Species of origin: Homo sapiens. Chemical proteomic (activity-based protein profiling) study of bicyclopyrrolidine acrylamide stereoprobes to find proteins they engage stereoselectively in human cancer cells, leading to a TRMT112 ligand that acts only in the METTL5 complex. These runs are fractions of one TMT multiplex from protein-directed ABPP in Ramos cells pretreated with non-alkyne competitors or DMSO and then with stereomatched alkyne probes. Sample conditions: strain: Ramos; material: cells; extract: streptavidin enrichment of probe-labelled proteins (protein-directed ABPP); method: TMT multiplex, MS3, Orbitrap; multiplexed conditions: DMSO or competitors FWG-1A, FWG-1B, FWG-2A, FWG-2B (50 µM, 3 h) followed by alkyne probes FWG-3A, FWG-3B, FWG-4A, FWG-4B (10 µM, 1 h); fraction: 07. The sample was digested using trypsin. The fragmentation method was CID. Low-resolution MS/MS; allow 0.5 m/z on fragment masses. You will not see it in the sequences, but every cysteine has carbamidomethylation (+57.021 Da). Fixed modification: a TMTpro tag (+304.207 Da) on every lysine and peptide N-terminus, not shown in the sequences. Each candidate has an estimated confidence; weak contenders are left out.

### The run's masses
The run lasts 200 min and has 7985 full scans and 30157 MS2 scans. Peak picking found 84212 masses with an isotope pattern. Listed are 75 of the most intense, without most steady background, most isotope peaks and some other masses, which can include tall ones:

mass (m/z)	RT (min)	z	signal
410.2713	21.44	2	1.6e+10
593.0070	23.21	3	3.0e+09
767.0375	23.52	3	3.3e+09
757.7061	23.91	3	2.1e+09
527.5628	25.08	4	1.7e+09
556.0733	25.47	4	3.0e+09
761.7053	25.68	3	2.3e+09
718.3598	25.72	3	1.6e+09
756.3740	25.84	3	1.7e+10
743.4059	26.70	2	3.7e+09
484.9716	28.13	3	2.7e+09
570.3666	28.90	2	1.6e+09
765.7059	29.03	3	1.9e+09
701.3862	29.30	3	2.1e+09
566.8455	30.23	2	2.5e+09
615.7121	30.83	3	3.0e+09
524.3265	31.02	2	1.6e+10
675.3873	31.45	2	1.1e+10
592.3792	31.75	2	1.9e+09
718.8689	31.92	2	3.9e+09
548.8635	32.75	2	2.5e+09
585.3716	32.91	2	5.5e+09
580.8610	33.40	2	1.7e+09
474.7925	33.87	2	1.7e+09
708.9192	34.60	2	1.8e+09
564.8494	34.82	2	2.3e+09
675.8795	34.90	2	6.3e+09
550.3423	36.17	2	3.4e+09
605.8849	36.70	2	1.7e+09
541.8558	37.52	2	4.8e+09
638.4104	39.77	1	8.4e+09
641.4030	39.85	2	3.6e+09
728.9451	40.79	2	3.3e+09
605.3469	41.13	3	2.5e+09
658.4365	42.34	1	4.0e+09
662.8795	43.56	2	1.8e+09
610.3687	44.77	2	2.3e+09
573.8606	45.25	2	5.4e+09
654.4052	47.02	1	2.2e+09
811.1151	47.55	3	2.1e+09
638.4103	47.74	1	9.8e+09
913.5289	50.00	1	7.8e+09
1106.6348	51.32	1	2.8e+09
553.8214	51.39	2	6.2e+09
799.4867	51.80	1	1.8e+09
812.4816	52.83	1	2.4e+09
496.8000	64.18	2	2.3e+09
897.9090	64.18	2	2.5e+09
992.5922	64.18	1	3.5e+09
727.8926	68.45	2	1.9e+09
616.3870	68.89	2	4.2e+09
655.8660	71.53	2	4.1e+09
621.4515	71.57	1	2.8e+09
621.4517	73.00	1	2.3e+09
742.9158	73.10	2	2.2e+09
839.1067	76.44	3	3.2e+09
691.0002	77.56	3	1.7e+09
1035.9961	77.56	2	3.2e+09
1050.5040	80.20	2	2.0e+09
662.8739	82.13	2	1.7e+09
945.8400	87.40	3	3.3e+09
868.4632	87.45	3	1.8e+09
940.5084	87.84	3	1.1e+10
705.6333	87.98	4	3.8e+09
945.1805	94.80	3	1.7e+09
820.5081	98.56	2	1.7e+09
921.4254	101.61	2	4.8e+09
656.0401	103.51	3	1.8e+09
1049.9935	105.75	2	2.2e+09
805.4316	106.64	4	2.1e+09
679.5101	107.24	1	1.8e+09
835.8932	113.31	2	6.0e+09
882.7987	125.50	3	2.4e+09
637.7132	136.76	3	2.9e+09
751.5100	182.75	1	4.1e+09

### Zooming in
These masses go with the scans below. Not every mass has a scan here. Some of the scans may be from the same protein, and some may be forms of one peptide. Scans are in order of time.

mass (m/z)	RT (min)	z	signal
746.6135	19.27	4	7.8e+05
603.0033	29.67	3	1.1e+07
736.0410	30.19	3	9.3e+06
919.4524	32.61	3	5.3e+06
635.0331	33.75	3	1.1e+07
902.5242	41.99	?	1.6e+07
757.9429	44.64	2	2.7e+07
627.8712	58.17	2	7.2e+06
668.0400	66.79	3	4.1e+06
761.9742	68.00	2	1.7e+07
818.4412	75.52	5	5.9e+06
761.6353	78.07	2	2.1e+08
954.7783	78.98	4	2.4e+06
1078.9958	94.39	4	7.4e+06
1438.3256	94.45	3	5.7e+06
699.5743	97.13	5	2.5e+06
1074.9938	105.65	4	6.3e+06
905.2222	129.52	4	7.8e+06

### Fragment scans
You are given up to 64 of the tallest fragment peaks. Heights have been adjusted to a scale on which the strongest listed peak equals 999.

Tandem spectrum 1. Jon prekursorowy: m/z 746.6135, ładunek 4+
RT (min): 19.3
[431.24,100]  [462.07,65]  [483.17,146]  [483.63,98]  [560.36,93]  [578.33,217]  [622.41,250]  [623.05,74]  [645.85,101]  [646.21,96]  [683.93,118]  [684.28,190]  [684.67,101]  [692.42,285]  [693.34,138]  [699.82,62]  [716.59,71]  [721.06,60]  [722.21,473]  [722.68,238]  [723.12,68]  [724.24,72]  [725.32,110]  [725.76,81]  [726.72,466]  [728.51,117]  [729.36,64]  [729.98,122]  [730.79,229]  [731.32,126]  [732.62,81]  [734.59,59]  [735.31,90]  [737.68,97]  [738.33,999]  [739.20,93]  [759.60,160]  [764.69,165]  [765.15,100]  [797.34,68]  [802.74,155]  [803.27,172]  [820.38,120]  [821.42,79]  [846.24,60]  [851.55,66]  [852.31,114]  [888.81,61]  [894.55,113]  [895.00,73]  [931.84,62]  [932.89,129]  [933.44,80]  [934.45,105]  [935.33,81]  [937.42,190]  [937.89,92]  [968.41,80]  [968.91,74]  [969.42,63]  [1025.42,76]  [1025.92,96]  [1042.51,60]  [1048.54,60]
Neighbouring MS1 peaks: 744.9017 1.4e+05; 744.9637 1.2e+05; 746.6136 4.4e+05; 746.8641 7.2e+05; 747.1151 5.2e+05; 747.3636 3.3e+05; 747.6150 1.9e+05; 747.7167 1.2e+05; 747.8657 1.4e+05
Suggested sequence: RKEYM[Oxidation]DACGEANNQNFQQR (prob. 99%)
Explained peaks:
[431.24,100] [y3]  [462.07,65] [unassigned]  [483.17,146] [unassigned]  [483.63,98] [unassigned]  [560.36,93] [y9²⁺ or y4-H2O]  [578.33,217] [y4]  [622.41,250] [unassigned]  [623.05,74] [unassigned]  [645.85,101] [unassigned]  [646.21,96] [unassigned]  [683.93,118] [unassigned]  [684.28,190] [unassigned]  [684.67,101] [unassigned]  [692.42,285] [y5]  [693.34,138] [y5 isotope]  [699.82,62] [unassigned]  [716.59,71] [unassigned]  [721.06,60] [unassigned]  [722.21,473] [b13³⁺]  [722.68,238] [unassigned]  [723.12,68] [unassigned]  [724.24,72] [unassigned]  [725.32,110] [unassigned]  [725.76,81] [unassigned]  [726.72,466] [unassigned]  [728.51,117] [unassigned]  [729.36,64] [unassigned]  [729.98,122] [unassigned]  [730.79,229] [unassigned]  [731.32,126] [unassigned]  [732.62,81] [unassigned]  [734.59,59] [unassigned]  [735.31,90] [unassigned]  [737.68,97] [unassigned]  [738.33,999] [unassigned]  [739.20,93] [unassigned]  [759.60,160] [unassigned]  [764.69,165] [unassigned]  [765.15,100] [unassigned]  [797.34,68] [unassigned]  [802.74,155] [unassigned]  [803.27,172] [unassigned]  [820.38,120] [y6]  [821.42,79] [y6 isotope]  [846.24,60] [unassigned]  [851.55,66] [unassigned]  [852.31,114] [unassigned]  [888.81,61] [unassigned]  [894.55,113] [unassigned]  [895.00,73] [unassigned]  [931.84,62] [unassigned]  [932.89,129] [b10²⁺]  [933.44,80] [unassigned]  [934.45,105] [y7]  [935.33,81] [unassigned]  [937.42,190] [unassigned]  [937.89,92] [unassigned]  [968.41,80] [b11²⁺]  [968.91,74] [unassigned]  [969.42,63] [unassigned]  [1025.42,76] [unassigned]  [1025.92,96] [b12²⁺]  [1042.51,60] [unassigned]  [1048.54,60] [y8]

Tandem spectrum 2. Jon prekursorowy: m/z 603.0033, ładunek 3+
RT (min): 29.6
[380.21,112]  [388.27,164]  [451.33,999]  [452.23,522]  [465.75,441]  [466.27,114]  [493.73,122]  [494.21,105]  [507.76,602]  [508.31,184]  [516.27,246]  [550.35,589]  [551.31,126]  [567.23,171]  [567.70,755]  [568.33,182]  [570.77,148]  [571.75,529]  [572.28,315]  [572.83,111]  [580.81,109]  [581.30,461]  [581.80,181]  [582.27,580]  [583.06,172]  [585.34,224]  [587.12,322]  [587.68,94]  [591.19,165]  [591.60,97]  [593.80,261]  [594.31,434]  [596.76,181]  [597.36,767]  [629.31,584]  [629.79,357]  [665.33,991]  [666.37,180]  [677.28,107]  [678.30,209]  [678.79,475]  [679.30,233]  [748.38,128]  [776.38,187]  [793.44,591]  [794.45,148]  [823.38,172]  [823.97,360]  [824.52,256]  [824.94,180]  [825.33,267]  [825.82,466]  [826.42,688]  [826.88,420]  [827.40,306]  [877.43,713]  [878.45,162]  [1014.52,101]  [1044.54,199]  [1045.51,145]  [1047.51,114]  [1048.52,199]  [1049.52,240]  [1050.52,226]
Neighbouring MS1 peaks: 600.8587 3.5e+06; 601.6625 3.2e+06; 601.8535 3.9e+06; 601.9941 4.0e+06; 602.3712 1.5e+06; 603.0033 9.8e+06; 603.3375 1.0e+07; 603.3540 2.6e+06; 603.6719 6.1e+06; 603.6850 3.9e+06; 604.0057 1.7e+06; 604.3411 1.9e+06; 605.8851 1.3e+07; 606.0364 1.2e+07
Suggested sequence: FPQAEHQDVK (prob. 99%)
Explained peaks:
[380.21,112] [unassigned]  [388.27,164] [unassigned]  [451.33,999] [y1]  [452.23,522] [unassigned]  [465.75,441] [y5²⁺]  [466.27,114] [unassigned]  [493.73,122] [unassigned]  [494.21,105] [unassigned]  [507.76,602] [b6²⁺]  [508.31,184] [unassigned]  [516.27,246] [unassigned]  [550.35,589] [y2]  [551.31,126] [y2 isotope]  [567.23,171] [unassigned]  [567.70,755] [unassigned]  [568.33,182] [unassigned]  [570.77,148] [unassigned]  [571.75,529] [b7²⁺]  [572.28,315] [unassigned]  [572.83,111] [unassigned]  [580.81,109] [unassigned]  [581.30,461] [unassigned]  [581.80,181] [unassigned]  [582.27,580] [unassigned]  [583.06,172] [unassigned]  [585.34,224] [unassigned]  [587.12,322] [unassigned]  [587.68,94] [unassigned]  [591.19,165] [unassigned]  [591.60,97] [unassigned]  [593.80,261] [unassigned]  [594.31,434] [unassigned]  [596.76,181] [unassigned]  [597.36,767] [precursor-H2O³⁺]  [629.31,584] [b8²⁺]  [629.79,357] [unassigned]  [665.33,991] [y3]  [666.37,180] [y3 isotope]  [677.28,107] [b3]  [678.30,209] [y9²⁺]  [678.79,475] [unassigned]  [679.30,233] [b9²⁺]  [748.38,128] [b4]  [776.38,187] [y4-NH3]  [793.44,591] [y4]  [794.45,148] [y4 isotope]  [823.38,172] [unassigned]  [823.97,360] [unassigned]  [824.52,256] [unassigned]  [824.94,180] [unassigned]  [825.33,267] [unassigned]  [825.82,466] [unassigned]  [826.42,688] [unassigned]  [826.88,420] [unassigned]  [827.40,306] [unassigned]  [877.43,713] [b5]  [878.45,162] [b5 isotope]  [1014.52,101] [b6]  [1044.54,199] [unassigned]  [1045.51,145] [unassigned]  [1047.51,114] [unassigned]  [1048.52,199] [unassigned]  [1049.52,240] [unassigned]  [1050.52,226] [unassigned]

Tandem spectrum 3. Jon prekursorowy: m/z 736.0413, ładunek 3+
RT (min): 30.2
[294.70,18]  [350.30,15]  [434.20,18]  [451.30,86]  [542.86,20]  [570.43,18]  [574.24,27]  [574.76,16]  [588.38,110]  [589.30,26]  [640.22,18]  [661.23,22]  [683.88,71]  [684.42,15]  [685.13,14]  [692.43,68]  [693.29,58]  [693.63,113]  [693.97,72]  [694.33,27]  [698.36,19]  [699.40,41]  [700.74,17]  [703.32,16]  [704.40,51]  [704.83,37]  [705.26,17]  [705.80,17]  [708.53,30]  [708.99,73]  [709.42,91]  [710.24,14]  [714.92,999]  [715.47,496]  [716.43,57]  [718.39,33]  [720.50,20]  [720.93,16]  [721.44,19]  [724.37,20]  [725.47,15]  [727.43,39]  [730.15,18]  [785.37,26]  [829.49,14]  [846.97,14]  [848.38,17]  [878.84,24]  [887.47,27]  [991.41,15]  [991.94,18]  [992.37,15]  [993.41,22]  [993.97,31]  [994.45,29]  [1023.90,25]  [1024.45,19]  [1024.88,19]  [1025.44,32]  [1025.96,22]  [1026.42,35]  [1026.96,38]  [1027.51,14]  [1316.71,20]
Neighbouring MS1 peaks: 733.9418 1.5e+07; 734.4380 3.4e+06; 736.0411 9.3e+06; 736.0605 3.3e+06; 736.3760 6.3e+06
Suggested sequence: EM[Oxidation]GFTNM[Oxidation]TEIQHK (prob. 90%)
Explained peaks:
[294.70,18] [unassigned]  [350.30,15] [unassigned]  [434.20,18] [unassigned]  [451.30,86] [y1]  [542.86,20] [unassigned]  [570.43,18] [unassigned]  [574.24,27] [b7²⁺]  [574.76,16] [unassigned]  [588.38,110] [y2]  [589.30,26] [y2 isotope]  [640.22,18] [unassigned]  [661.23,22] [unassigned]  [683.88,71] [unassigned]  [684.42,15] [unassigned]  [685.13,14] [unassigned]  [692.43,68] [unassigned]  [693.29,58] [unassigned]  [693.63,113] [unassigned]  [693.97,72] [unassigned]  [694.33,27] [unassigned]  [698.36,19] [unassigned]  [699.40,41] [y3-NH3]  [700.74,17] [unassigned]  [703.32,16] [unassigned]  [704.40,51] [unassigned]  [704.83,37] [unassigned]  [705.26,17] [unassigned]  [705.80,17] [unassigned]  [708.53,30] [unassigned]  [708.99,73] [unassigned]  [709.42,91] [unassigned]  [710.24,14] [unassigned]  [714.92,999] [unassigned]  [715.47,496] [unassigned]  [716.43,57] [unassigned]  [718.39,33] [unassigned]  [720.50,20] [unassigned]  [720.93,16] [unassigned]  [721.44,19] [unassigned]  [724.37,20] [unassigned]  [725.47,15] [unassigned]  [727.43,39] [unassigned]  [730.15,18] [unassigned]  [785.37,26] [b4]  [829.49,14] [unassigned]  [846.97,14] [unassigned]  [848.38,17] [unassigned]  [878.84,24] [unassigned]  [887.47,27] [unassigned]  [991.41,15] [unassigned]  [991.94,18] [unassigned]  [992.37,15] [unassigned]  [993.41,22] [unassigned]  [993.97,31] [unassigned]  [994.45,29] [unassigned]  [1023.90,25] [unassigned]  [1024.45,19] [unassigned]  [1024.88,19] [unassigned]  [1025.44,32] [unassigned]  [1025.96,22] [unassigned]  [1026.42,35] [unassigned]  [1026.96,38] [unassigned]  [1027.51,14] [unassigned]  [1316.71,20] [unassigned]

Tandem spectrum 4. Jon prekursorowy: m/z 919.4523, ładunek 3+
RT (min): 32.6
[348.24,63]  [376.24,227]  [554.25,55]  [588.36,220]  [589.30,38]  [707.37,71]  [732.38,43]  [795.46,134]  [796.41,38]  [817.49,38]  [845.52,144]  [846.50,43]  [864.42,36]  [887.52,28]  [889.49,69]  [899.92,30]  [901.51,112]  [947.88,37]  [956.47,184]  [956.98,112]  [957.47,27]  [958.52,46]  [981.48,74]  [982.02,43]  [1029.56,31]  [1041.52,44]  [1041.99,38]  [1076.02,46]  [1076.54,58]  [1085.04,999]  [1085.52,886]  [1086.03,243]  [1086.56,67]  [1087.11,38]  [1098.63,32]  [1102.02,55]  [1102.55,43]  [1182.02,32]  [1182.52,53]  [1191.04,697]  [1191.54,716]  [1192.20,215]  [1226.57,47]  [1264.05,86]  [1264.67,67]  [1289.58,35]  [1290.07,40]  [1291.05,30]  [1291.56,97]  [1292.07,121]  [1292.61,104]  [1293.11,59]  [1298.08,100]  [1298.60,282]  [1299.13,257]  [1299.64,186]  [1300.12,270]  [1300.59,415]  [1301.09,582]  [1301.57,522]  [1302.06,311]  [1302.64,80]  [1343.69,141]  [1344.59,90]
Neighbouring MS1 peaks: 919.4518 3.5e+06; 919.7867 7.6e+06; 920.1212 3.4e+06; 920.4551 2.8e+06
Suggested sequence: APDSGLPSGGGGRPGCAYPGSPGPGAR (prob. 99%)
Explained peaks:
[348.24,63] [a1]  [376.24,227] [b1]  [554.25,55] [y6]  [588.36,220] [b3]  [589.30,38] [b3 isotope]  [707.37,71] [b13²⁺]  [732.38,43] [b5]  [795.46,134] [y9]  [796.41,38] [y9 isotope]  [817.49,38] [a6]  [845.52,144] [b6]  [846.50,43] [b6 isotope]  [864.42,36] [unassigned]  [887.52,28] [unassigned]  [889.49,69] [unassigned]  [899.92,30] [unassigned]  [901.51,112] [unassigned]  [947.88,37] [unassigned]  [956.47,184] [y21²⁺]  [956.98,112] [unassigned]  [957.47,27] [unassigned]  [958.52,46] [y10]  [981.48,74] [b18²⁺]  [982.02,43] [unassigned]  [1029.56,31] [unassigned]  [1041.52,44] [y23²⁺]  [1041.99,38] [unassigned]  [1076.02,46] [y24-H2O²⁺]  [1076.54,58] [unassigned]  [1085.04,999] [y24²⁺]  [1085.52,886] [unassigned]  [1086.03,243] [unassigned]  [1086.56,67] [unassigned]  [1087.11,38] [unassigned]  [1098.63,32] [unassigned]  [1102.02,55] [b21²⁺]  [1102.55,43] [unassigned]  [1182.02,32] [unassigned]  [1182.52,53] [unassigned]  [1191.04,697] [unassigned]  [1191.54,716] [y26²⁺]  [1192.20,215] [unassigned]  [1226.57,47] [unassigned]  [1264.05,86] [unassigned]  [1264.67,67] [unassigned]  [1289.58,35] [unassigned]  [1290.07,40] [unassigned]  [1291.05,30] [unassigned]  [1291.56,97] [unassigned]  [1292.07,121] [b26²⁺]  [1292.61,104] [unassigned]  [1293.11,59] [unassigned]  [1298.08,100] [unassigned]  [1298.60,282] [unassigned]  [1299.13,257] [unassigned]  [1299.64,186] [unassigned]  [1300.12,270] [unassigned]  [1300.59,415] [unassigned]  [1301.09,582] [unassigned]  [1301.57,522] [unassigned]  [1302.06,311] [unassigned]  [1302.64,80] [unassigned]  [1343.69,141] [y14]  [1344.59,90] [y14 isotope]

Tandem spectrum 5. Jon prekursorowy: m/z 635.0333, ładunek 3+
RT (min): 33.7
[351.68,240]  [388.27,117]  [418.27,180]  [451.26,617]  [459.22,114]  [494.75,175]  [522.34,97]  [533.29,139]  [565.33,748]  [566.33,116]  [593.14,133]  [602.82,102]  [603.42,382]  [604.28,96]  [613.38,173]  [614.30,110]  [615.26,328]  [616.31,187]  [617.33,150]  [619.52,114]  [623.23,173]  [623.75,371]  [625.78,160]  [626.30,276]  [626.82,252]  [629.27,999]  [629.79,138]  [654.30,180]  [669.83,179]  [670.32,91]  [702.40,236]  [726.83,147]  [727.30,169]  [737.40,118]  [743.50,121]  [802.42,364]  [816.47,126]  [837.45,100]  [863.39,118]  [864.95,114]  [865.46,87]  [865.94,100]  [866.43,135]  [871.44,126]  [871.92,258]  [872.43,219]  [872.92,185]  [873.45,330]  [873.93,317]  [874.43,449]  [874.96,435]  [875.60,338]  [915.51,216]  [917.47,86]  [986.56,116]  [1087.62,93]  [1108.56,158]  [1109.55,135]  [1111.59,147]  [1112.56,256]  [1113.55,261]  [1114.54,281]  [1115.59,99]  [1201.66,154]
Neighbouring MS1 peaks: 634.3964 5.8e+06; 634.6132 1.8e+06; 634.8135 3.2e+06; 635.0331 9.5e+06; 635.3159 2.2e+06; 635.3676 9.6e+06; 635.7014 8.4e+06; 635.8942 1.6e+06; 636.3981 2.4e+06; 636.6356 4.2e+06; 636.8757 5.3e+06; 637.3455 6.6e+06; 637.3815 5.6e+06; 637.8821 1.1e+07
Suggested sequence: LSEPAIATNHNK (prob. 99%)
Explained peaks:
[351.68,240] [y3²⁺]  [388.27,117] [unassigned]  [418.27,180] [b1]  [451.26,617] [y1]  [459.22,114] [y5²⁺]  [494.75,175] [y6²⁺]  [522.34,97] [unassigned]  [533.29,139] [unassigned]  [565.33,748] [y2]  [566.33,116] [y2 isotope]  [593.14,133] [unassigned]  [602.82,102] [unassigned]  [603.42,382] [unassigned]  [604.28,96] [unassigned]  [613.38,173] [unassigned]  [614.30,110] [unassigned]  [615.26,328] [unassigned]  [616.31,187] [unassigned]  [617.33,150] [unassigned]  [619.52,114] [unassigned]  [623.23,173] [unassigned]  [623.75,371] [unassigned]  [625.78,160] [unassigned]  [626.30,276] [unassigned]  [626.82,252] [unassigned]  [629.27,999] [precursor-H2O³⁺]  [629.79,138] [unassigned]  [654.30,180] [unassigned]  [669.83,179] [b10²⁺]  [670.32,91] [unassigned]  [702.40,236] [y3]  [726.83,147] [b11²⁺]  [727.30,169] [unassigned]  [737.40,118] [unassigned]  [743.50,121] [y11²⁺]  [802.42,364] [b5]  [816.47,126] [y4]  [837.45,100] [unassigned]  [863.39,118] [unassigned]  [864.95,114] [unassigned]  [865.46,87] [unassigned]  [865.94,100] [unassigned]  [866.43,135] [unassigned]  [871.44,126] [unassigned]  [871.92,258] [unassigned]  [872.43,219] [unassigned]  [872.92,185] [unassigned]  [873.45,330] [unassigned]  [873.93,317] [unassigned]  [874.43,449] [unassigned]  [874.96,435] [unassigned]  [875.60,338] [unassigned]  [915.51,216] [b6]  [917.47,86] [y5]  [986.56,116] [b7]  [1087.62,93] [b8]  [1108.56,158] [unassigned]  [1109.55,135] [unassigned]  [1111.59,147] [unassigned]  [1112.56,256] [unassigned]  [1113.55,261] [unassigned]  [1114.54,281] [unassigned]  [1115.59,99] [unassigned]  [1201.66,154] [b9]

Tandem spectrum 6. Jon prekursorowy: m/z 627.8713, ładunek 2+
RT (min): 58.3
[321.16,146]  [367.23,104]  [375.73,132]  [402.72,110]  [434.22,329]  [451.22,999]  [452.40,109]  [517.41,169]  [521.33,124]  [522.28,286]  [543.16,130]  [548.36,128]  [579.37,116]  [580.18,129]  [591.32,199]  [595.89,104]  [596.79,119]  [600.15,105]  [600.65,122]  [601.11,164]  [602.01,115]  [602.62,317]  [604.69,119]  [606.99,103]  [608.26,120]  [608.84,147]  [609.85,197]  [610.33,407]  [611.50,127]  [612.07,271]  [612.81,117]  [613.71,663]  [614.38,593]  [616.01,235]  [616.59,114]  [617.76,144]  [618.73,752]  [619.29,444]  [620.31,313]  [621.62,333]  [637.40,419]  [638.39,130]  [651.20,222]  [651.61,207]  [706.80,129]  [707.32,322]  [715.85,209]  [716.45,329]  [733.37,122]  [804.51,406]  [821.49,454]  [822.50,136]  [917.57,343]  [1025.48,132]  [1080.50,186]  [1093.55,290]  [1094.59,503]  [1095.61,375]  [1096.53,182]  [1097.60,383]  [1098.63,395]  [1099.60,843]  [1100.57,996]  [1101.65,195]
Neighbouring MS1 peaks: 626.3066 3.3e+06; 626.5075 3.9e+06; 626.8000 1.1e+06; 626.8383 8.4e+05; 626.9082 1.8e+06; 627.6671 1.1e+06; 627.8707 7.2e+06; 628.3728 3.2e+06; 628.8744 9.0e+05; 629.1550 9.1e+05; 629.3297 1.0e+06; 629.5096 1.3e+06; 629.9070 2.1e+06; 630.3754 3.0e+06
Suggested sequence: ESVIALYR (prob. 99%)
Explained peaks:
[321.16,146] [y2-NH3]  [367.23,104] [unassigned]  [375.73,132] [unassigned]  [402.72,110] [unassigned]  [434.22,329] [b1]  [451.22,999] [y3]  [452.40,109] [y3 isotope]  [517.41,169] [unassigned]  [521.33,124] [b2]  [522.28,286] [y4]  [543.16,130] [unassigned]  [548.36,128] [unassigned]  [579.37,116] [unassigned]  [580.18,129] [unassigned]  [591.32,199] [unassigned]  [595.89,104] [unassigned]  [596.79,119] [unassigned]  [600.15,105] [unassigned]  [600.65,122] [unassigned]  [601.11,164] [unassigned]  [602.01,115] [unassigned]  [602.62,317] [unassigned]  [604.69,119] [unassigned]  [606.99,103] [unassigned]  [608.26,120] [unassigned]  [608.84,147] [unassigned]  [609.85,197] [unassigned]  [610.33,407] [unassigned]  [611.50,127] [unassigned]  [612.07,271] [unassigned]  [612.81,117] [unassigned]  [613.71,663] [unassigned]  [614.38,593] [unassigned]  [616.01,235] [unassigned]  [616.59,114] [unassigned]  [617.76,144] [unassigned]  [618.73,752] [precursor-H2O²⁺]  [619.29,444] [unassigned]  [620.31,313] [unassigned]  [621.62,333] [unassigned]  [637.40,419] [unassigned]  [638.39,130] [unassigned]  [651.20,222] [unassigned]  [651.61,207] [unassigned]  [706.80,129] [unassigned]  [707.32,322] [unassigned]  [715.85,209] [unassigned]  [716.45,329] [unassigned]  [733.37,122] [b4]  [804.51,406] [b5]  [821.49,454] [y7]  [822.50,136] [y7 isotope]  [917.57,343] [b6]  [1025.48,132] [unassigned]  [1080.50,186] [b7]  [1093.55,290] [unassigned]  [1094.59,503] [unassigned]  [1095.61,375] [unassigned]  [1096.53,182] [unassigned]  [1097.60,383] [unassigned]  [1098.63,395] [unassigned]  [1099.60,843] [unassigned]  [1100.57,996] [unassigned]  [1101.65,195] [unassigned]

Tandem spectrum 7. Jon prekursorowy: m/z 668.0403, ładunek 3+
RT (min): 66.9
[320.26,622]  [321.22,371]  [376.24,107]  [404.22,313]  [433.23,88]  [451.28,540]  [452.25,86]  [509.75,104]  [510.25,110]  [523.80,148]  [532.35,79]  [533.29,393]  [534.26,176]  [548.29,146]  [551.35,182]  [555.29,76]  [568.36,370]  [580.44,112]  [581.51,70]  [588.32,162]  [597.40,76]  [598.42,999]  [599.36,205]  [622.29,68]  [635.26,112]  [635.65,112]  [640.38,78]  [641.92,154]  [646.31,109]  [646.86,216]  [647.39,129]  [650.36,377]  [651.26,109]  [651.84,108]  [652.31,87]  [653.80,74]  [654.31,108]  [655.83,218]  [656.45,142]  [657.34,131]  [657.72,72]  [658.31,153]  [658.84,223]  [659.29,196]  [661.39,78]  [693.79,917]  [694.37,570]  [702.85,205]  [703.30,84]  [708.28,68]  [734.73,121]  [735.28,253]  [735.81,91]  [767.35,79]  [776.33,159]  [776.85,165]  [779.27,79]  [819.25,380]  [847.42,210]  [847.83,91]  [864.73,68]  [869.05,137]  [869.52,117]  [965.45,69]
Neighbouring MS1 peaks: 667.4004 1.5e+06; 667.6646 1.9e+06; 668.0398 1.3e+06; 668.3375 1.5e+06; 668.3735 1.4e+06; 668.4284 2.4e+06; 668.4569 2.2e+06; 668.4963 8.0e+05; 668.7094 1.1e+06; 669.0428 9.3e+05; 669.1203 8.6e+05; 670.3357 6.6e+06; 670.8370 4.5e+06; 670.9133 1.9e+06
Suggested sequence: not identified

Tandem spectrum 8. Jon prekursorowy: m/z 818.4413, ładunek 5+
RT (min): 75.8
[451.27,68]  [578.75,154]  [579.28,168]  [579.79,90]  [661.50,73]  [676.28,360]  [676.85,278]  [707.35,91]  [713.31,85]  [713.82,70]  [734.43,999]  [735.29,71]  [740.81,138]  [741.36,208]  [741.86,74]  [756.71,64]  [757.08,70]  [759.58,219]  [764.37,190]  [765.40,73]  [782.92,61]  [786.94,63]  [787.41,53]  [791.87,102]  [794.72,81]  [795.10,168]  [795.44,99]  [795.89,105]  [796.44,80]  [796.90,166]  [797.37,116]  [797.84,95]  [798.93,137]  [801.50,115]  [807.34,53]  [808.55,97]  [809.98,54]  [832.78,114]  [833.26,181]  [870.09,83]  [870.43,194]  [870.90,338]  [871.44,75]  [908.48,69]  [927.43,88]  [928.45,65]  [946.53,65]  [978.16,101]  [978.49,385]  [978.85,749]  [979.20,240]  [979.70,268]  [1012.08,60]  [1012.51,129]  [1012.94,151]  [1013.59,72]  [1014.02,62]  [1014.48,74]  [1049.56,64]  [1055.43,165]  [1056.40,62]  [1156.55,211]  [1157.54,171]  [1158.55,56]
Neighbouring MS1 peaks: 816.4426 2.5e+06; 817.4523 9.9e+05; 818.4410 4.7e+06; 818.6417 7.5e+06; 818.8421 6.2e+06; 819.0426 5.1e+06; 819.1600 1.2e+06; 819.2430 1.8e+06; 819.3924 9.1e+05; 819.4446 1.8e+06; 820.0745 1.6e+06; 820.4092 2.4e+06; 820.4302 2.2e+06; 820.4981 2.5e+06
Suggested sequence: DTGEGYQTPNIILDIQPGGNHVIEDSHKK (prob. 99%)
Explained peaks:
[451.27,68] [y1]  [578.75,154] [unassigned]  [579.28,168] [unassigned]  [579.79,90] [unassigned]  [661.50,73] [unassigned]  [676.28,360] [y6²⁺]  [676.85,278] [unassigned]  [707.35,91] [b4]  [713.31,85] [unassigned]  [713.82,70] [unassigned]  [734.43,999] [unassigned]  [735.29,71] [unassigned]  [740.81,138] [unassigned]  [741.36,208] [unassigned]  [741.86,74] [unassigned]  [756.71,64] [unassigned]  [757.08,70] [unassigned]  [759.58,219] [unassigned]  [764.37,190] [b5]  [765.40,73] [b5 isotope]  [782.92,61] [unassigned]  [786.94,63] [unassigned]  [787.41,53] [unassigned]  [791.87,102] [unassigned]  [794.72,81] [unassigned]  [795.10,168] [y16³⁺]  [795.44,99] [unassigned]  [795.89,105] [unassigned]  [796.44,80] [unassigned]  [796.90,166] [unassigned]  [797.37,116] [unassigned]  [797.84,95] [unassigned]  [798.93,137] [unassigned]  [801.50,115] [unassigned]  [807.34,53] [unassigned]  [808.55,97] [unassigned]  [809.98,54] [unassigned]  [832.78,114] [y17³⁺]  [833.26,181] [unassigned]  [870.09,83] [unassigned]  [870.43,194] [y18³⁺]  [870.90,338] [unassigned]  [871.44,75] [unassigned]  [908.48,69] [unassigned]  [927.43,88] [b6]  [928.45,65] [b6 isotope]  [946.53,65] [unassigned]  [978.16,101] [unassigned]  [978.49,385] [y21³⁺]  [978.85,749] [unassigned]  [979.20,240] [unassigned]  [979.70,268] [unassigned]  [1012.08,60] [unassigned]  [1012.51,129] [unassigned]  [1012.94,151] [unassigned]  [1013.59,72] [unassigned]  [1014.02,62] [unassigned]  [1014.48,74] [unassigned]  [1049.56,64] [unassigned]  [1055.43,165] [b7]  [1056.40,62] [b7 isotope]  [1156.55,211] [b8]  [1157.54,171] [b8 isotope]  [1158.55,56] [unassigned]

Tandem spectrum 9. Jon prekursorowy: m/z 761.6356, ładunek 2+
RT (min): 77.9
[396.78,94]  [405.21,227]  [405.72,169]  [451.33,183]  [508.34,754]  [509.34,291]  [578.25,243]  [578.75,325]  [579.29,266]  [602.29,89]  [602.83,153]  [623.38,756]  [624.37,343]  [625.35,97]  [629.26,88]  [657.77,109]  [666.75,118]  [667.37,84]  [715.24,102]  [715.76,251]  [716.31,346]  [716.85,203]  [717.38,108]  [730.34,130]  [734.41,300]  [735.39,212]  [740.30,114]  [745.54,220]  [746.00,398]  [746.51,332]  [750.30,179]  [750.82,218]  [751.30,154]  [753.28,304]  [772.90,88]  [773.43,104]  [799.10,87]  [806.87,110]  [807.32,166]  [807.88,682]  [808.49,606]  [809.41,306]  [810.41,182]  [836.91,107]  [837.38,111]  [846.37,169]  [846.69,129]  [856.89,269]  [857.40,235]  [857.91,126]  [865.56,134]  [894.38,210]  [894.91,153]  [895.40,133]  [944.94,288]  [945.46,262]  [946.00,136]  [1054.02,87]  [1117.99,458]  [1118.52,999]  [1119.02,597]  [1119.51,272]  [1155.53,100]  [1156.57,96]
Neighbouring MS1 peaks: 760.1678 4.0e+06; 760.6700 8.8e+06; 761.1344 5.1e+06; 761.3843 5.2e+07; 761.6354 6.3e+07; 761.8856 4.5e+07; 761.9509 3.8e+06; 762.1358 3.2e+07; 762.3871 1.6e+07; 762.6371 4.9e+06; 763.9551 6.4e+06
Suggested sequence: no confident match

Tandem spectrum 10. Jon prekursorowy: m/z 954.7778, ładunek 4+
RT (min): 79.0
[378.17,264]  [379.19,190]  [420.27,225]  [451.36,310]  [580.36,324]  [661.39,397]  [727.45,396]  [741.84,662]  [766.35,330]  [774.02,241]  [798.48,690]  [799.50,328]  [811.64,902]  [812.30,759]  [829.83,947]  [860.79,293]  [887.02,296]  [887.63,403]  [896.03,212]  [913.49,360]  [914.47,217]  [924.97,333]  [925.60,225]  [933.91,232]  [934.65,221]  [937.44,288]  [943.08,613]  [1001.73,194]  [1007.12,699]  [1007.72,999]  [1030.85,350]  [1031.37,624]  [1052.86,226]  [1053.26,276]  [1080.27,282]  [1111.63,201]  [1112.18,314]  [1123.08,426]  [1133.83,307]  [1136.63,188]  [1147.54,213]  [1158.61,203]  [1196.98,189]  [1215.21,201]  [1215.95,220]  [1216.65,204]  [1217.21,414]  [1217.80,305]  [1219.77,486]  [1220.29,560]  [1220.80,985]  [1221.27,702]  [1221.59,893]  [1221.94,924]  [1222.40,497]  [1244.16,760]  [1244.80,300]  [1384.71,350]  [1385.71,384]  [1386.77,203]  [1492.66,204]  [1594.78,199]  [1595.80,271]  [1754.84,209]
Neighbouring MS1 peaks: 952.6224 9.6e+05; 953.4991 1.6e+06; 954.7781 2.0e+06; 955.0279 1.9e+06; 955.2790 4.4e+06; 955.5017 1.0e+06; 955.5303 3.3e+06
Suggested sequence: DLQPVKQENEKPLPENMDAFEK (prob. 99%)
Explained peaks:
[378.17,264] [unassigned]  [379.19,190] [unassigned]  [420.27,225] [b1]  [451.36,310] [y1]  [580.36,324] [y2]  [661.39,397] [b3]  [727.45,396] [y3]  [741.84,662] [b11³⁺]  [766.35,330] [unassigned]  [774.02,241] [b8²⁺ or b12³⁺]  [798.48,690] [y4]  [799.50,328] [y4 isotope]  [811.64,902] [b13³⁺]  [812.30,759] [unassigned]  [829.83,947] [unassigned]  [860.79,293] [unassigned]  [887.02,296] [unassigned]  [887.63,403] [unassigned]  [896.03,212] [unassigned]  [913.49,360] [y5]  [914.47,217] [y5 isotope]  [924.97,333] [b16³⁺]  [925.60,225] [unassigned]  [933.91,232] [unassigned]  [934.65,221] [unassigned]  [937.44,288] [unassigned]  [943.08,613] [unassigned]  [1001.73,194] [unassigned]  [1007.12,699] [b18³⁺]  [1007.72,999] [unassigned]  [1030.85,350] [b19³⁺]  [1031.37,624] [unassigned]  [1052.86,226] [y19³⁺]  [1053.26,276] [unassigned]  [1080.27,282] [unassigned]  [1111.63,201] [b11²⁺]  [1112.18,314] [unassigned]  [1123.08,426] [unassigned]  [1133.83,307] [unassigned]  [1136.63,188] [unassigned]  [1147.54,213] [unassigned]  [1158.61,203] [y7]  [1196.98,189] [unassigned]  [1215.21,201] [unassigned]  [1215.95,220] [unassigned]  [1216.65,204] [unassigned]  [1217.21,414] [b13²⁺]  [1217.80,305] [unassigned]  [1219.77,486] [unassigned]  [1220.29,560] [unassigned]  [1220.80,985] [unassigned]  [1221.27,702] [unassigned]  [1221.59,893] [unassigned]  [1221.94,924] [unassigned]  [1222.40,497] [unassigned]  [1244.16,760] [unassigned]  [1244.80,300] [unassigned]  [1384.71,350] [y9]  [1385.71,384] [unassigned]  [1386.77,203] [unassigned]  [1492.66,204] [unassigned]  [1594.78,199] [y11]  [1595.80,271] [unassigned]  [1754.84,209] [unassigned]

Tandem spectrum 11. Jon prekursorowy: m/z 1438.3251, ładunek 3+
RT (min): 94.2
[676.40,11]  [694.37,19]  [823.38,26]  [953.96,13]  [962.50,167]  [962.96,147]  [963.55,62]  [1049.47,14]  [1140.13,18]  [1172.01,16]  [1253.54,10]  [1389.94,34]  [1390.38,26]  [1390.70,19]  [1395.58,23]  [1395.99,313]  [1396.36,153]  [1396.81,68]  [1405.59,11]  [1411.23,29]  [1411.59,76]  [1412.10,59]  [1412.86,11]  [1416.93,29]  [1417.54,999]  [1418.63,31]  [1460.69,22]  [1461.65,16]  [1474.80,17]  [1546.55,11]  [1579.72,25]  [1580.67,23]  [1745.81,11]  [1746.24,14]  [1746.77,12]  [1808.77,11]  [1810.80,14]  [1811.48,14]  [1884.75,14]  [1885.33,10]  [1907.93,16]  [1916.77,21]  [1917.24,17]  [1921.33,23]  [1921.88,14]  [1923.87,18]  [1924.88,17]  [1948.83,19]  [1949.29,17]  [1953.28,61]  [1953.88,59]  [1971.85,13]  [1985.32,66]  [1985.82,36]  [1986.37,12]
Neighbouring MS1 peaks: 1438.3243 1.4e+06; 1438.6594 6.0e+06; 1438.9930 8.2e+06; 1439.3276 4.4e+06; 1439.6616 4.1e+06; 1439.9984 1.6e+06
Suggested sequence: LSGNM[Oxidation]FSTGSGNTYAYGVM[Oxidation]DSGYRPNLSPEEAYDLGR (prob. 90%)
Explained peaks:
[676.40,11] [unassigned]  [694.37,19] [unassigned]  [823.38,26] [unassigned]  [953.96,13] [unassigned]  [962.50,167] [y17²⁺]  [962.96,147] [unassigned]  [963.55,62] [unassigned]  [1049.47,14] [unassigned]  [1140.13,18] [unassigned]  [1172.01,16] [unassigned]  [1253.54,10] [unassigned]  [1389.94,34] [unassigned]  [1390.38,26] [unassigned]  [1390.70,19] [unassigned]  [1395.58,23] [unassigned]  [1395.99,313] [unassigned]  [1396.36,153] [unassigned]  [1396.81,68] [unassigned]  [1405.59,11] [unassigned]  [1411.23,29] [unassigned]  [1411.59,76] [y25-H2O²⁺]  [1412.10,59] [unassigned]  [1412.86,11] [unassigned]  [1416.93,29] [unassigned]  [1417.54,999] [unassigned]  [1418.63,31] [unassigned]  [1460.69,22] [y13]  [1461.65,16] [y13 isotope]  [1474.80,17] [unassigned]  [1546.55,11] [unassigned]  [1579.72,25] [unassigned]  [1580.67,23] [unassigned]  [1745.81,11] [unassigned]  [1746.24,14] [unassigned]  [1746.77,12] [unassigned]  [1808.77,11] [unassigned]  [1810.80,14] [unassigned]  [1811.48,14] [unassigned]  [1884.75,14] [unassigned]  [1885.33,10] [unassigned]  [1907.93,16] [unassigned]  [1916.77,21] [unassigned]  [1917.24,17] [unassigned]  [1921.33,23] [unassigned]  [1921.88,14] [unassigned]  [1923.87,18] [unassigned]  [1924.88,17] [unassigned]  [1948.83,19] [unassigned]  [1949.29,17] [unassigned]  [1953.28,61] [unassigned]  [1953.88,59] [b16-H2O]  [1971.85,13] [unassigned]  [1985.32,66] [b34²⁺]  [1985.82,36] [unassigned]  [1986.37,12] [unassigned]

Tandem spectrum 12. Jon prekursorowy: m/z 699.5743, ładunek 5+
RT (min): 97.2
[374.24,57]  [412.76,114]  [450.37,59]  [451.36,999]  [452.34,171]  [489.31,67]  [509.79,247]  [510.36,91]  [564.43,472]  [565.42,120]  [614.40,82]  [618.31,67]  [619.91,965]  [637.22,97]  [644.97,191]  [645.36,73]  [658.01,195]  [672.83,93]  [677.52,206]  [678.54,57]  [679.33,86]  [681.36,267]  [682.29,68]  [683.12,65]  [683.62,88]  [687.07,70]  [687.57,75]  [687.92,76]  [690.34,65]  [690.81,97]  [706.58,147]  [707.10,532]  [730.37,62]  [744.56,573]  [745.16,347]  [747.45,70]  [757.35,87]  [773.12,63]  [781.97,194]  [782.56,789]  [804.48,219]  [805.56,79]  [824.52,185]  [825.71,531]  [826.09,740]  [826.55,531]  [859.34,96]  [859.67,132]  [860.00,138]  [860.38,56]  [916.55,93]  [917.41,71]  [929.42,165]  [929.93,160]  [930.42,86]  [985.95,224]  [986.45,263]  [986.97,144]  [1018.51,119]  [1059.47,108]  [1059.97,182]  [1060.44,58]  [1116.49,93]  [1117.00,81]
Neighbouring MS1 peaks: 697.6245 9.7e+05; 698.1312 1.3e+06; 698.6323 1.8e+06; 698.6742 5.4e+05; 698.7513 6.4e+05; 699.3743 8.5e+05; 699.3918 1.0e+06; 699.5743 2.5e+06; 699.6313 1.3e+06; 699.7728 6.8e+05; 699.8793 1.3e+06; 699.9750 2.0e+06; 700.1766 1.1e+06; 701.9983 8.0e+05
Suggested sequence: ALEEGLTPQEICDKYHIIHADIYR with an M+1 precursor (prob. 50%)
Explained peaks:
[374.24,57] [unassigned]  [412.76,114] [unassigned]  [450.37,59] [unassigned]  [451.36,999] [y3]  [452.34,171] [y3 isotope]  [489.31,67] [b2]  [509.79,247] [unassigned]  [510.36,91] [unassigned]  [564.43,472] [unassigned]  [565.42,120] [unassigned]  [614.40,82] [unassigned]  [618.31,67] [b3]  [619.91,965] [unassigned]  [637.22,97] [y5]  [644.97,191] [unassigned]  [645.36,73] [unassigned]  [658.01,195] [unassigned]  [672.83,93] [unassigned]  [677.52,206] [unassigned]  [678.54,57] [unassigned]  [679.33,86] [unassigned]  [681.36,267] [unassigned]  [682.29,68] [unassigned]  [683.12,65] [unassigned]  [683.62,88] [unassigned]  [687.07,70] [unassigned]  [687.57,75] [unassigned]  [687.92,76] [unassigned]  [690.34,65] [unassigned]  [690.81,97] [unassigned]  [706.58,147] [unassigned]  [707.10,532] [unassigned]  [730.37,62] [unassigned]  [744.56,573] [unassigned]  [745.16,347] [unassigned]  [747.45,70] [b4]  [757.35,87] [y6-NH3]  [773.12,63] [unassigned]  [781.97,194] [unassigned]  [782.56,789] [unassigned]  [804.48,219] [b5]  [805.56,79] [b5 isotope]  [824.52,185] [unassigned]  [825.71,531] [unassigned]  [826.09,740] [y17³⁺]  [826.55,531] [unassigned]  [859.34,96] [unassigned]  [859.67,132] [y18³⁺]  [860.00,138] [unassigned]  [860.38,56] [unassigned]  [916.55,93] [unassigned]  [917.41,71] [unassigned]  [929.42,165] [unassigned]  [929.93,160] [unassigned]  [930.42,86] [unassigned]  [985.95,224] [unassigned]  [986.45,263] [unassigned]  [986.97,144] [unassigned]  [1018.51,119] [b7]  [1059.47,108] [unassigned]  [1059.97,182] [unassigned]  [1060.44,58] [unassigned]  [1116.49,93] [unassigned]  [1117.00,81] [unassigned]

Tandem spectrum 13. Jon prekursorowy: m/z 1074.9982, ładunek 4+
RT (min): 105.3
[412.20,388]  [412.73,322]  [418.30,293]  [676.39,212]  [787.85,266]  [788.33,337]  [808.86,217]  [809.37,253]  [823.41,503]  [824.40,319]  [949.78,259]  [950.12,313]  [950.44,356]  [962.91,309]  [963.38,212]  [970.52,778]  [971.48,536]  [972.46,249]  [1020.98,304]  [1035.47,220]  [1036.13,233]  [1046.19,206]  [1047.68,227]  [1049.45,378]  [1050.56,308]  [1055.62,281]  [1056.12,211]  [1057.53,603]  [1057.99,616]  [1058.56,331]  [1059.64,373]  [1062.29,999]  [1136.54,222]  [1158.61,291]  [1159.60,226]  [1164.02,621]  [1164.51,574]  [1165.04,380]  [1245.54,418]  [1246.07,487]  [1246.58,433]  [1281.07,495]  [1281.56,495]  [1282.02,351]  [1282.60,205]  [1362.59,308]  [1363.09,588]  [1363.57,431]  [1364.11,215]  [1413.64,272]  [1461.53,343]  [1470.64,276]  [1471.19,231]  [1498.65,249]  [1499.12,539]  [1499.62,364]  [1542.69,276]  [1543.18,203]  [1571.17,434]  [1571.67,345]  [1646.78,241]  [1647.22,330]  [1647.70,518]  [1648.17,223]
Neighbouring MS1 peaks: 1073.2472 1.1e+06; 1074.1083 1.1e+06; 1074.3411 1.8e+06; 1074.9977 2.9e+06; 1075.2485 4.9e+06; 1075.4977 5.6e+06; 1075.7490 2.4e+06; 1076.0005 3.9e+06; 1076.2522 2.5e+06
Suggested sequence: LSGNM[Oxidation]FSTGSGNTYAYGVMDSGYRPNLSPEEAYDLGR (prob. 98%)
Explained peaks:
[412.20,388] [y7²⁺ or b5²⁺]  [412.73,322] [unassigned]  [418.30,293] [b1]  [676.39,212] [b4]  [787.85,266] [b13²⁺]  [788.33,337] [unassigned]  [808.86,217] [unassigned]  [809.37,253] [y14²⁺]  [823.41,503] [y7 or b5]  [824.40,319] [unassigned]  [949.78,259] [unassigned]  [950.12,313] [unassigned]  [950.44,356] [unassigned]  [962.91,309] [unassigned]  [963.38,212] [unassigned]  [970.52,778] [b6]  [971.48,536] [b6 isotope]  [972.46,249] [unassigned]  [1020.98,304] [unassigned]  [1035.47,220] [unassigned]  [1036.13,233] [unassigned]  [1046.19,206] [unassigned]  [1047.68,227] [unassigned]  [1049.45,378] [y9]  [1050.56,308] [y9 isotope]  [1055.62,281] [b18-H2O²⁺]  [1056.12,211] [unassigned]  [1057.53,603] [b7]  [1057.99,616] [unassigned]  [1058.56,331] [unassigned]  [1059.64,373] [unassigned]  [1062.29,999] [unassigned]  [1136.54,222] [y10]  [1158.61,291] [b8]  [1159.60,226] [b8 isotope]  [1164.02,621] [y21²⁺]  [1164.51,574] [unassigned]  [1165.04,380] [unassigned]  [1245.54,418] [y22²⁺]  [1246.07,487] [y34³⁺]  [1246.58,433] [unassigned]  [1281.07,495] [y23²⁺]  [1281.56,495] [unassigned]  [1282.02,351] [unassigned]  [1282.60,205] [unassigned]  [1362.59,308] [y24²⁺]  [1363.09,588] [unassigned]  [1363.57,431] [y12]  [1364.11,215] [unassigned]  [1413.64,272] [unassigned]  [1461.53,343] [unassigned]  [1470.64,276] [unassigned]  [1471.19,231] [unassigned]  [1498.65,249] [y27²⁺]  [1499.12,539] [unassigned]  [1499.62,364] [unassigned]  [1542.69,276] [unassigned]  [1543.18,203] [unassigned]  [1571.17,434] [unassigned]  [1571.67,345] [unassigned]  [1646.78,241] [unassigned]  [1647.22,330] [unassigned]  [1647.70,518] [unassigned]  [1648.17,223] [unassigned]

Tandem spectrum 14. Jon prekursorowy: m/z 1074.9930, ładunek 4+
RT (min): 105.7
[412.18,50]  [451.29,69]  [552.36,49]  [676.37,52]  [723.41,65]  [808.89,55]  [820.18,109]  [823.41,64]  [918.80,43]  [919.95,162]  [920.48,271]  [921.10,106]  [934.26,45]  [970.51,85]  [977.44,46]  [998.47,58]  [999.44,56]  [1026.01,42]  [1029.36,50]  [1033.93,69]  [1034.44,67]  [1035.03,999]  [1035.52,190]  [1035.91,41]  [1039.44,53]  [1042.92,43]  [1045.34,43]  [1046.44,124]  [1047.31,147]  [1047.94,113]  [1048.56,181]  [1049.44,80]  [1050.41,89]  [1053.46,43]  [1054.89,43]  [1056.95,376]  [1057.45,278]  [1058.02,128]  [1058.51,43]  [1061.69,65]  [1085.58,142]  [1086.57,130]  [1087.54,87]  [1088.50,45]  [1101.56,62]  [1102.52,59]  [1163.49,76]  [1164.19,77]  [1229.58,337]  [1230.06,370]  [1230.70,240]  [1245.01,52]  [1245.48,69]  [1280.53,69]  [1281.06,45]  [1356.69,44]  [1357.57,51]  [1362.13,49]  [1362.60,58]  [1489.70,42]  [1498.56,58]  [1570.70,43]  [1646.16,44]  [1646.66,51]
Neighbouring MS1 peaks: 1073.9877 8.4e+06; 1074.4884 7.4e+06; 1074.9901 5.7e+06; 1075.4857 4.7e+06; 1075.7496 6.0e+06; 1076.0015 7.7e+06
The same precursor as scan 13 and at about the same time. Recurring here: scan 13's b6, b7, y14²⁺ and y24²⁺.
Suggested sequence: LSGNM[Oxidation]FSTGSGNTYAYGVMDSGYRPNLSPEEAYDLGR (prob. 90%)
Explained peaks:
[412.18,50] [unassigned]  [451.29,69] [unassigned]  [552.36,49] [unassigned]  [676.37,52] [unassigned]  [723.41,65] [unassigned]  [808.89,55] [y14²⁺]  [820.18,109] [unassigned]  [823.41,64] [unassigned]  [918.80,43] [unassigned]  [919.95,162] [unassigned]  [920.48,271] [unassigned]  [921.10,106] [unassigned]  [934.26,45] [unassigned]  [970.51,85] [b6]  [977.44,46] [unassigned]  [998.47,58] [unassigned]  [999.44,56] [unassigned]  [1026.01,42] [unassigned]  [1029.36,50] [unassigned]  [1033.93,69] [unassigned]  [1034.44,67] [unassigned]  [1035.03,999] [unassigned]  [1035.52,190] [unassigned]  [1035.91,41] [unassigned]  [1039.44,53] [b7-H2O]  [1042.92,43] [unassigned]  [1045.34,43] [unassigned]  [1046.44,124] [unassigned]  [1047.31,147] [y29³⁺]  [1047.94,113] [unassigned]  [1048.56,181] [unassigned]  [1049.44,80] [unassigned]  [1050.41,89] [unassigned]  [1053.46,43] [unassigned]  [1054.89,43] [unassigned]  [1056.95,376] [unassigned]  [1057.45,278] [b7]  [1058.02,128] [unassigned]  [1058.51,43] [unassigned]  [1061.69,65] [unassigned]  [1085.58,142] [y19²⁺]  [1086.57,130] [unassigned]  [1087.54,87] [unassigned]  [1088.50,45] [unassigned]  [1101.56,62] [unassigned]  [1102.52,59] [unassigned]  [1163.49,76] [y21²⁺]  [1164.19,77] [unassigned]  [1229.58,337] [unassigned]  [1230.06,370] [unassigned]  [1230.70,240] [unassigned]  [1245.01,52] [y22²⁺]  [1245.48,69] [unassigned]  [1280.53,69] [y23²⁺]  [1281.06,45] [unassigned]  [1356.69,44] [unassigned]  [1357.57,51] [unassigned]  [1362.13,49] [y24²⁺]  [1362.60,58] [unassigned]  [1489.70,42] [unassigned]  [1498.56,58] [unassigned]  [1570.70,43] [unassigned]  [1646.16,44] [unassigned]  [1646.66,51] [unassigned]

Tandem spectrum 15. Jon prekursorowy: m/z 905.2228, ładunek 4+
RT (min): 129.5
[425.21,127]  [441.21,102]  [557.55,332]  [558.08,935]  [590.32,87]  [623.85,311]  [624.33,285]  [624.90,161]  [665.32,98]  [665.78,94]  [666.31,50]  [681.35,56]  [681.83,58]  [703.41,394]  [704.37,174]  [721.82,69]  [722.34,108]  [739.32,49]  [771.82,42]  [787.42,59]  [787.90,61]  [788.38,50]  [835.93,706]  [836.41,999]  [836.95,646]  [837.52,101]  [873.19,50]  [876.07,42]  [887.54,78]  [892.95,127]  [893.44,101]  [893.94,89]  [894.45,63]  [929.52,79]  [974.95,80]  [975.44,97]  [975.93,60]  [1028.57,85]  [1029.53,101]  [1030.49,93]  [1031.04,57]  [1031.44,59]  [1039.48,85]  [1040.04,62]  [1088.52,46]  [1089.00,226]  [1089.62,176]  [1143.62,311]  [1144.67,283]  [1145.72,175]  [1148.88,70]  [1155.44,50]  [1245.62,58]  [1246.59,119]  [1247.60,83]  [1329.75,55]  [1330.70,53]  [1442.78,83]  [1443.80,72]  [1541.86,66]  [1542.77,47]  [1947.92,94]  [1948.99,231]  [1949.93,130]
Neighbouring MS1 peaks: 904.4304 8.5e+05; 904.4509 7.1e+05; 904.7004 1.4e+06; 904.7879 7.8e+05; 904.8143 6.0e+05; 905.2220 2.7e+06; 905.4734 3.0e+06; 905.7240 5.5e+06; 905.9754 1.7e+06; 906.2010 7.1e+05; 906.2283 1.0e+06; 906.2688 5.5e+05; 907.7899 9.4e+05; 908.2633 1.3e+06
Suggested sequence: GLDIPEVDWIVQYDPPDDPKEYIHR (prob. 99%)
Explained peaks:
[425.21,127] [y3]  [441.21,102] [unassigned]  [557.55,332] [unassigned]  [558.08,935] [unassigned]  [590.32,87] [b3]  [623.85,311] [y7²⁺]  [624.33,285] [unassigned]  [624.90,161] [unassigned]  [665.32,98] [b9²⁺]  [665.78,94] [unassigned]  [666.31,50] [unassigned]  [681.35,56] [unassigned]  [681.83,58] [y8²⁺]  [703.41,394] [b4]  [704.37,174] [b4 isotope]  [721.82,69] [unassigned]  [722.34,108] [unassigned]  [739.32,49] [unassigned]  [771.82,42] [unassigned]  [787.42,59] [unassigned]  [787.90,61] [y10²⁺]  [788.38,50] [unassigned]  [835.93,706] [unassigned]  [836.41,999] [y11²⁺]  [836.95,646] [unassigned]  [837.52,101] [unassigned]  [873.19,50] [unassigned]  [876.07,42] [unassigned]  [887.54,78] [unassigned]  [892.95,127] [unassigned]  [893.44,101] [y12²⁺]  [893.94,89] [unassigned]  [894.45,63] [unassigned]  [929.52,79] [b6]  [974.95,80] [unassigned]  [975.44,97] [y13²⁺]  [975.93,60] [unassigned]  [1028.57,85] [b7]  [1029.53,101] [unassigned]  [1030.49,93] [unassigned]  [1031.04,57] [unassigned]  [1031.44,59] [unassigned]  [1039.48,85] [y14²⁺]  [1040.04,62] [unassigned]  [1088.52,46] [unassigned]  [1089.00,226] [y15²⁺]  [1089.62,176] [unassigned]  [1143.62,311] [b8]  [1144.67,283] [b8 isotope]  [1145.72,175] [unassigned]  [1148.88,70] [unassigned]  [1155.44,50] [unassigned]  [1245.62,58] [unassigned]  [1246.59,119] [y7]  [1247.60,83] [y7 isotope]  [1329.75,55] [b9]  [1330.70,53] [b9 isotope]  [1442.78,83] [b10]  [1443.80,72] [b10 isotope]  [1541.86,66] [b11]  [1542.77,47] [b11 isotope]  [1947.92,94] [b14]  [1948.99,231] [y13]  [1949.93,130] [y13 isotope]

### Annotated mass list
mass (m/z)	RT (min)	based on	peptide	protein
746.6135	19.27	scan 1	RKEYM[Oxidation]DACGEANNQNFQQR	ZCCHC8
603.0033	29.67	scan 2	FPQAEHQDVK	RASAL1
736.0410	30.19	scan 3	EM[Oxidation]GFTNM[Oxidation]TEIQHK	DDX18
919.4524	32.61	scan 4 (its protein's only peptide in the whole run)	APDSGLPSGGGGRPGCAYPGSPGPGAR	FBXO46 (rests on one peptide)
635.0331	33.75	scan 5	LSEPAIATNHNK	USP34
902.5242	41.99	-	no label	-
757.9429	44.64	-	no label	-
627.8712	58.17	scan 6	ESVIALYR	USP28
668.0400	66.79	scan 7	no label	-
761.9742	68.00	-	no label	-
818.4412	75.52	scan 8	DTGEGYQTPNIILDIQPGGNHVIEDSHKK	PREPL
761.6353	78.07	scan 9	no label	-
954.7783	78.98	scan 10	DLQPVKQENEKPLPENMDAFEK	PREPL
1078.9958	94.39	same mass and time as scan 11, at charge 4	LSGNM[Oxidation]FSTGSGNTYAYGVM[Oxidation]DSGYRPNLSPEEAYDLGR	PSMB8
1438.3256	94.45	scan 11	LSGNM[Oxidation]FSTGSGNTYAYGVM[Oxidation]DSGYRPNLSPEEAYDLGR	PSMB8
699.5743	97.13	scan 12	ALEEGLTPQEICDKYHIIHADIYR with an M+1 precursor (uncertain)	MARS1, if the peptide is right
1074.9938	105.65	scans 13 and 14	LSGNM[Oxidation]FSTGSGNTYAYGVMDSGYRPNLSPEEAYDLGR	PSMB8
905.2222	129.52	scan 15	GLDIPEVDWIVQYDPPDDPKEYIHR	DDX18

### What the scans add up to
- Scans 3 and 15: 2 peptides of ATP-dependent RNA helicase DDX18 (DDX18, Q9NVP1). These scans cover residues 196-208 and 488-512 of its 670 residues.
- Scans 8 and 10: 2 peptides of Prolyl endopeptidase-like (PREPL, Q4J6C6). These scans cover residues 74-95 and 670-698 of its 727 residues.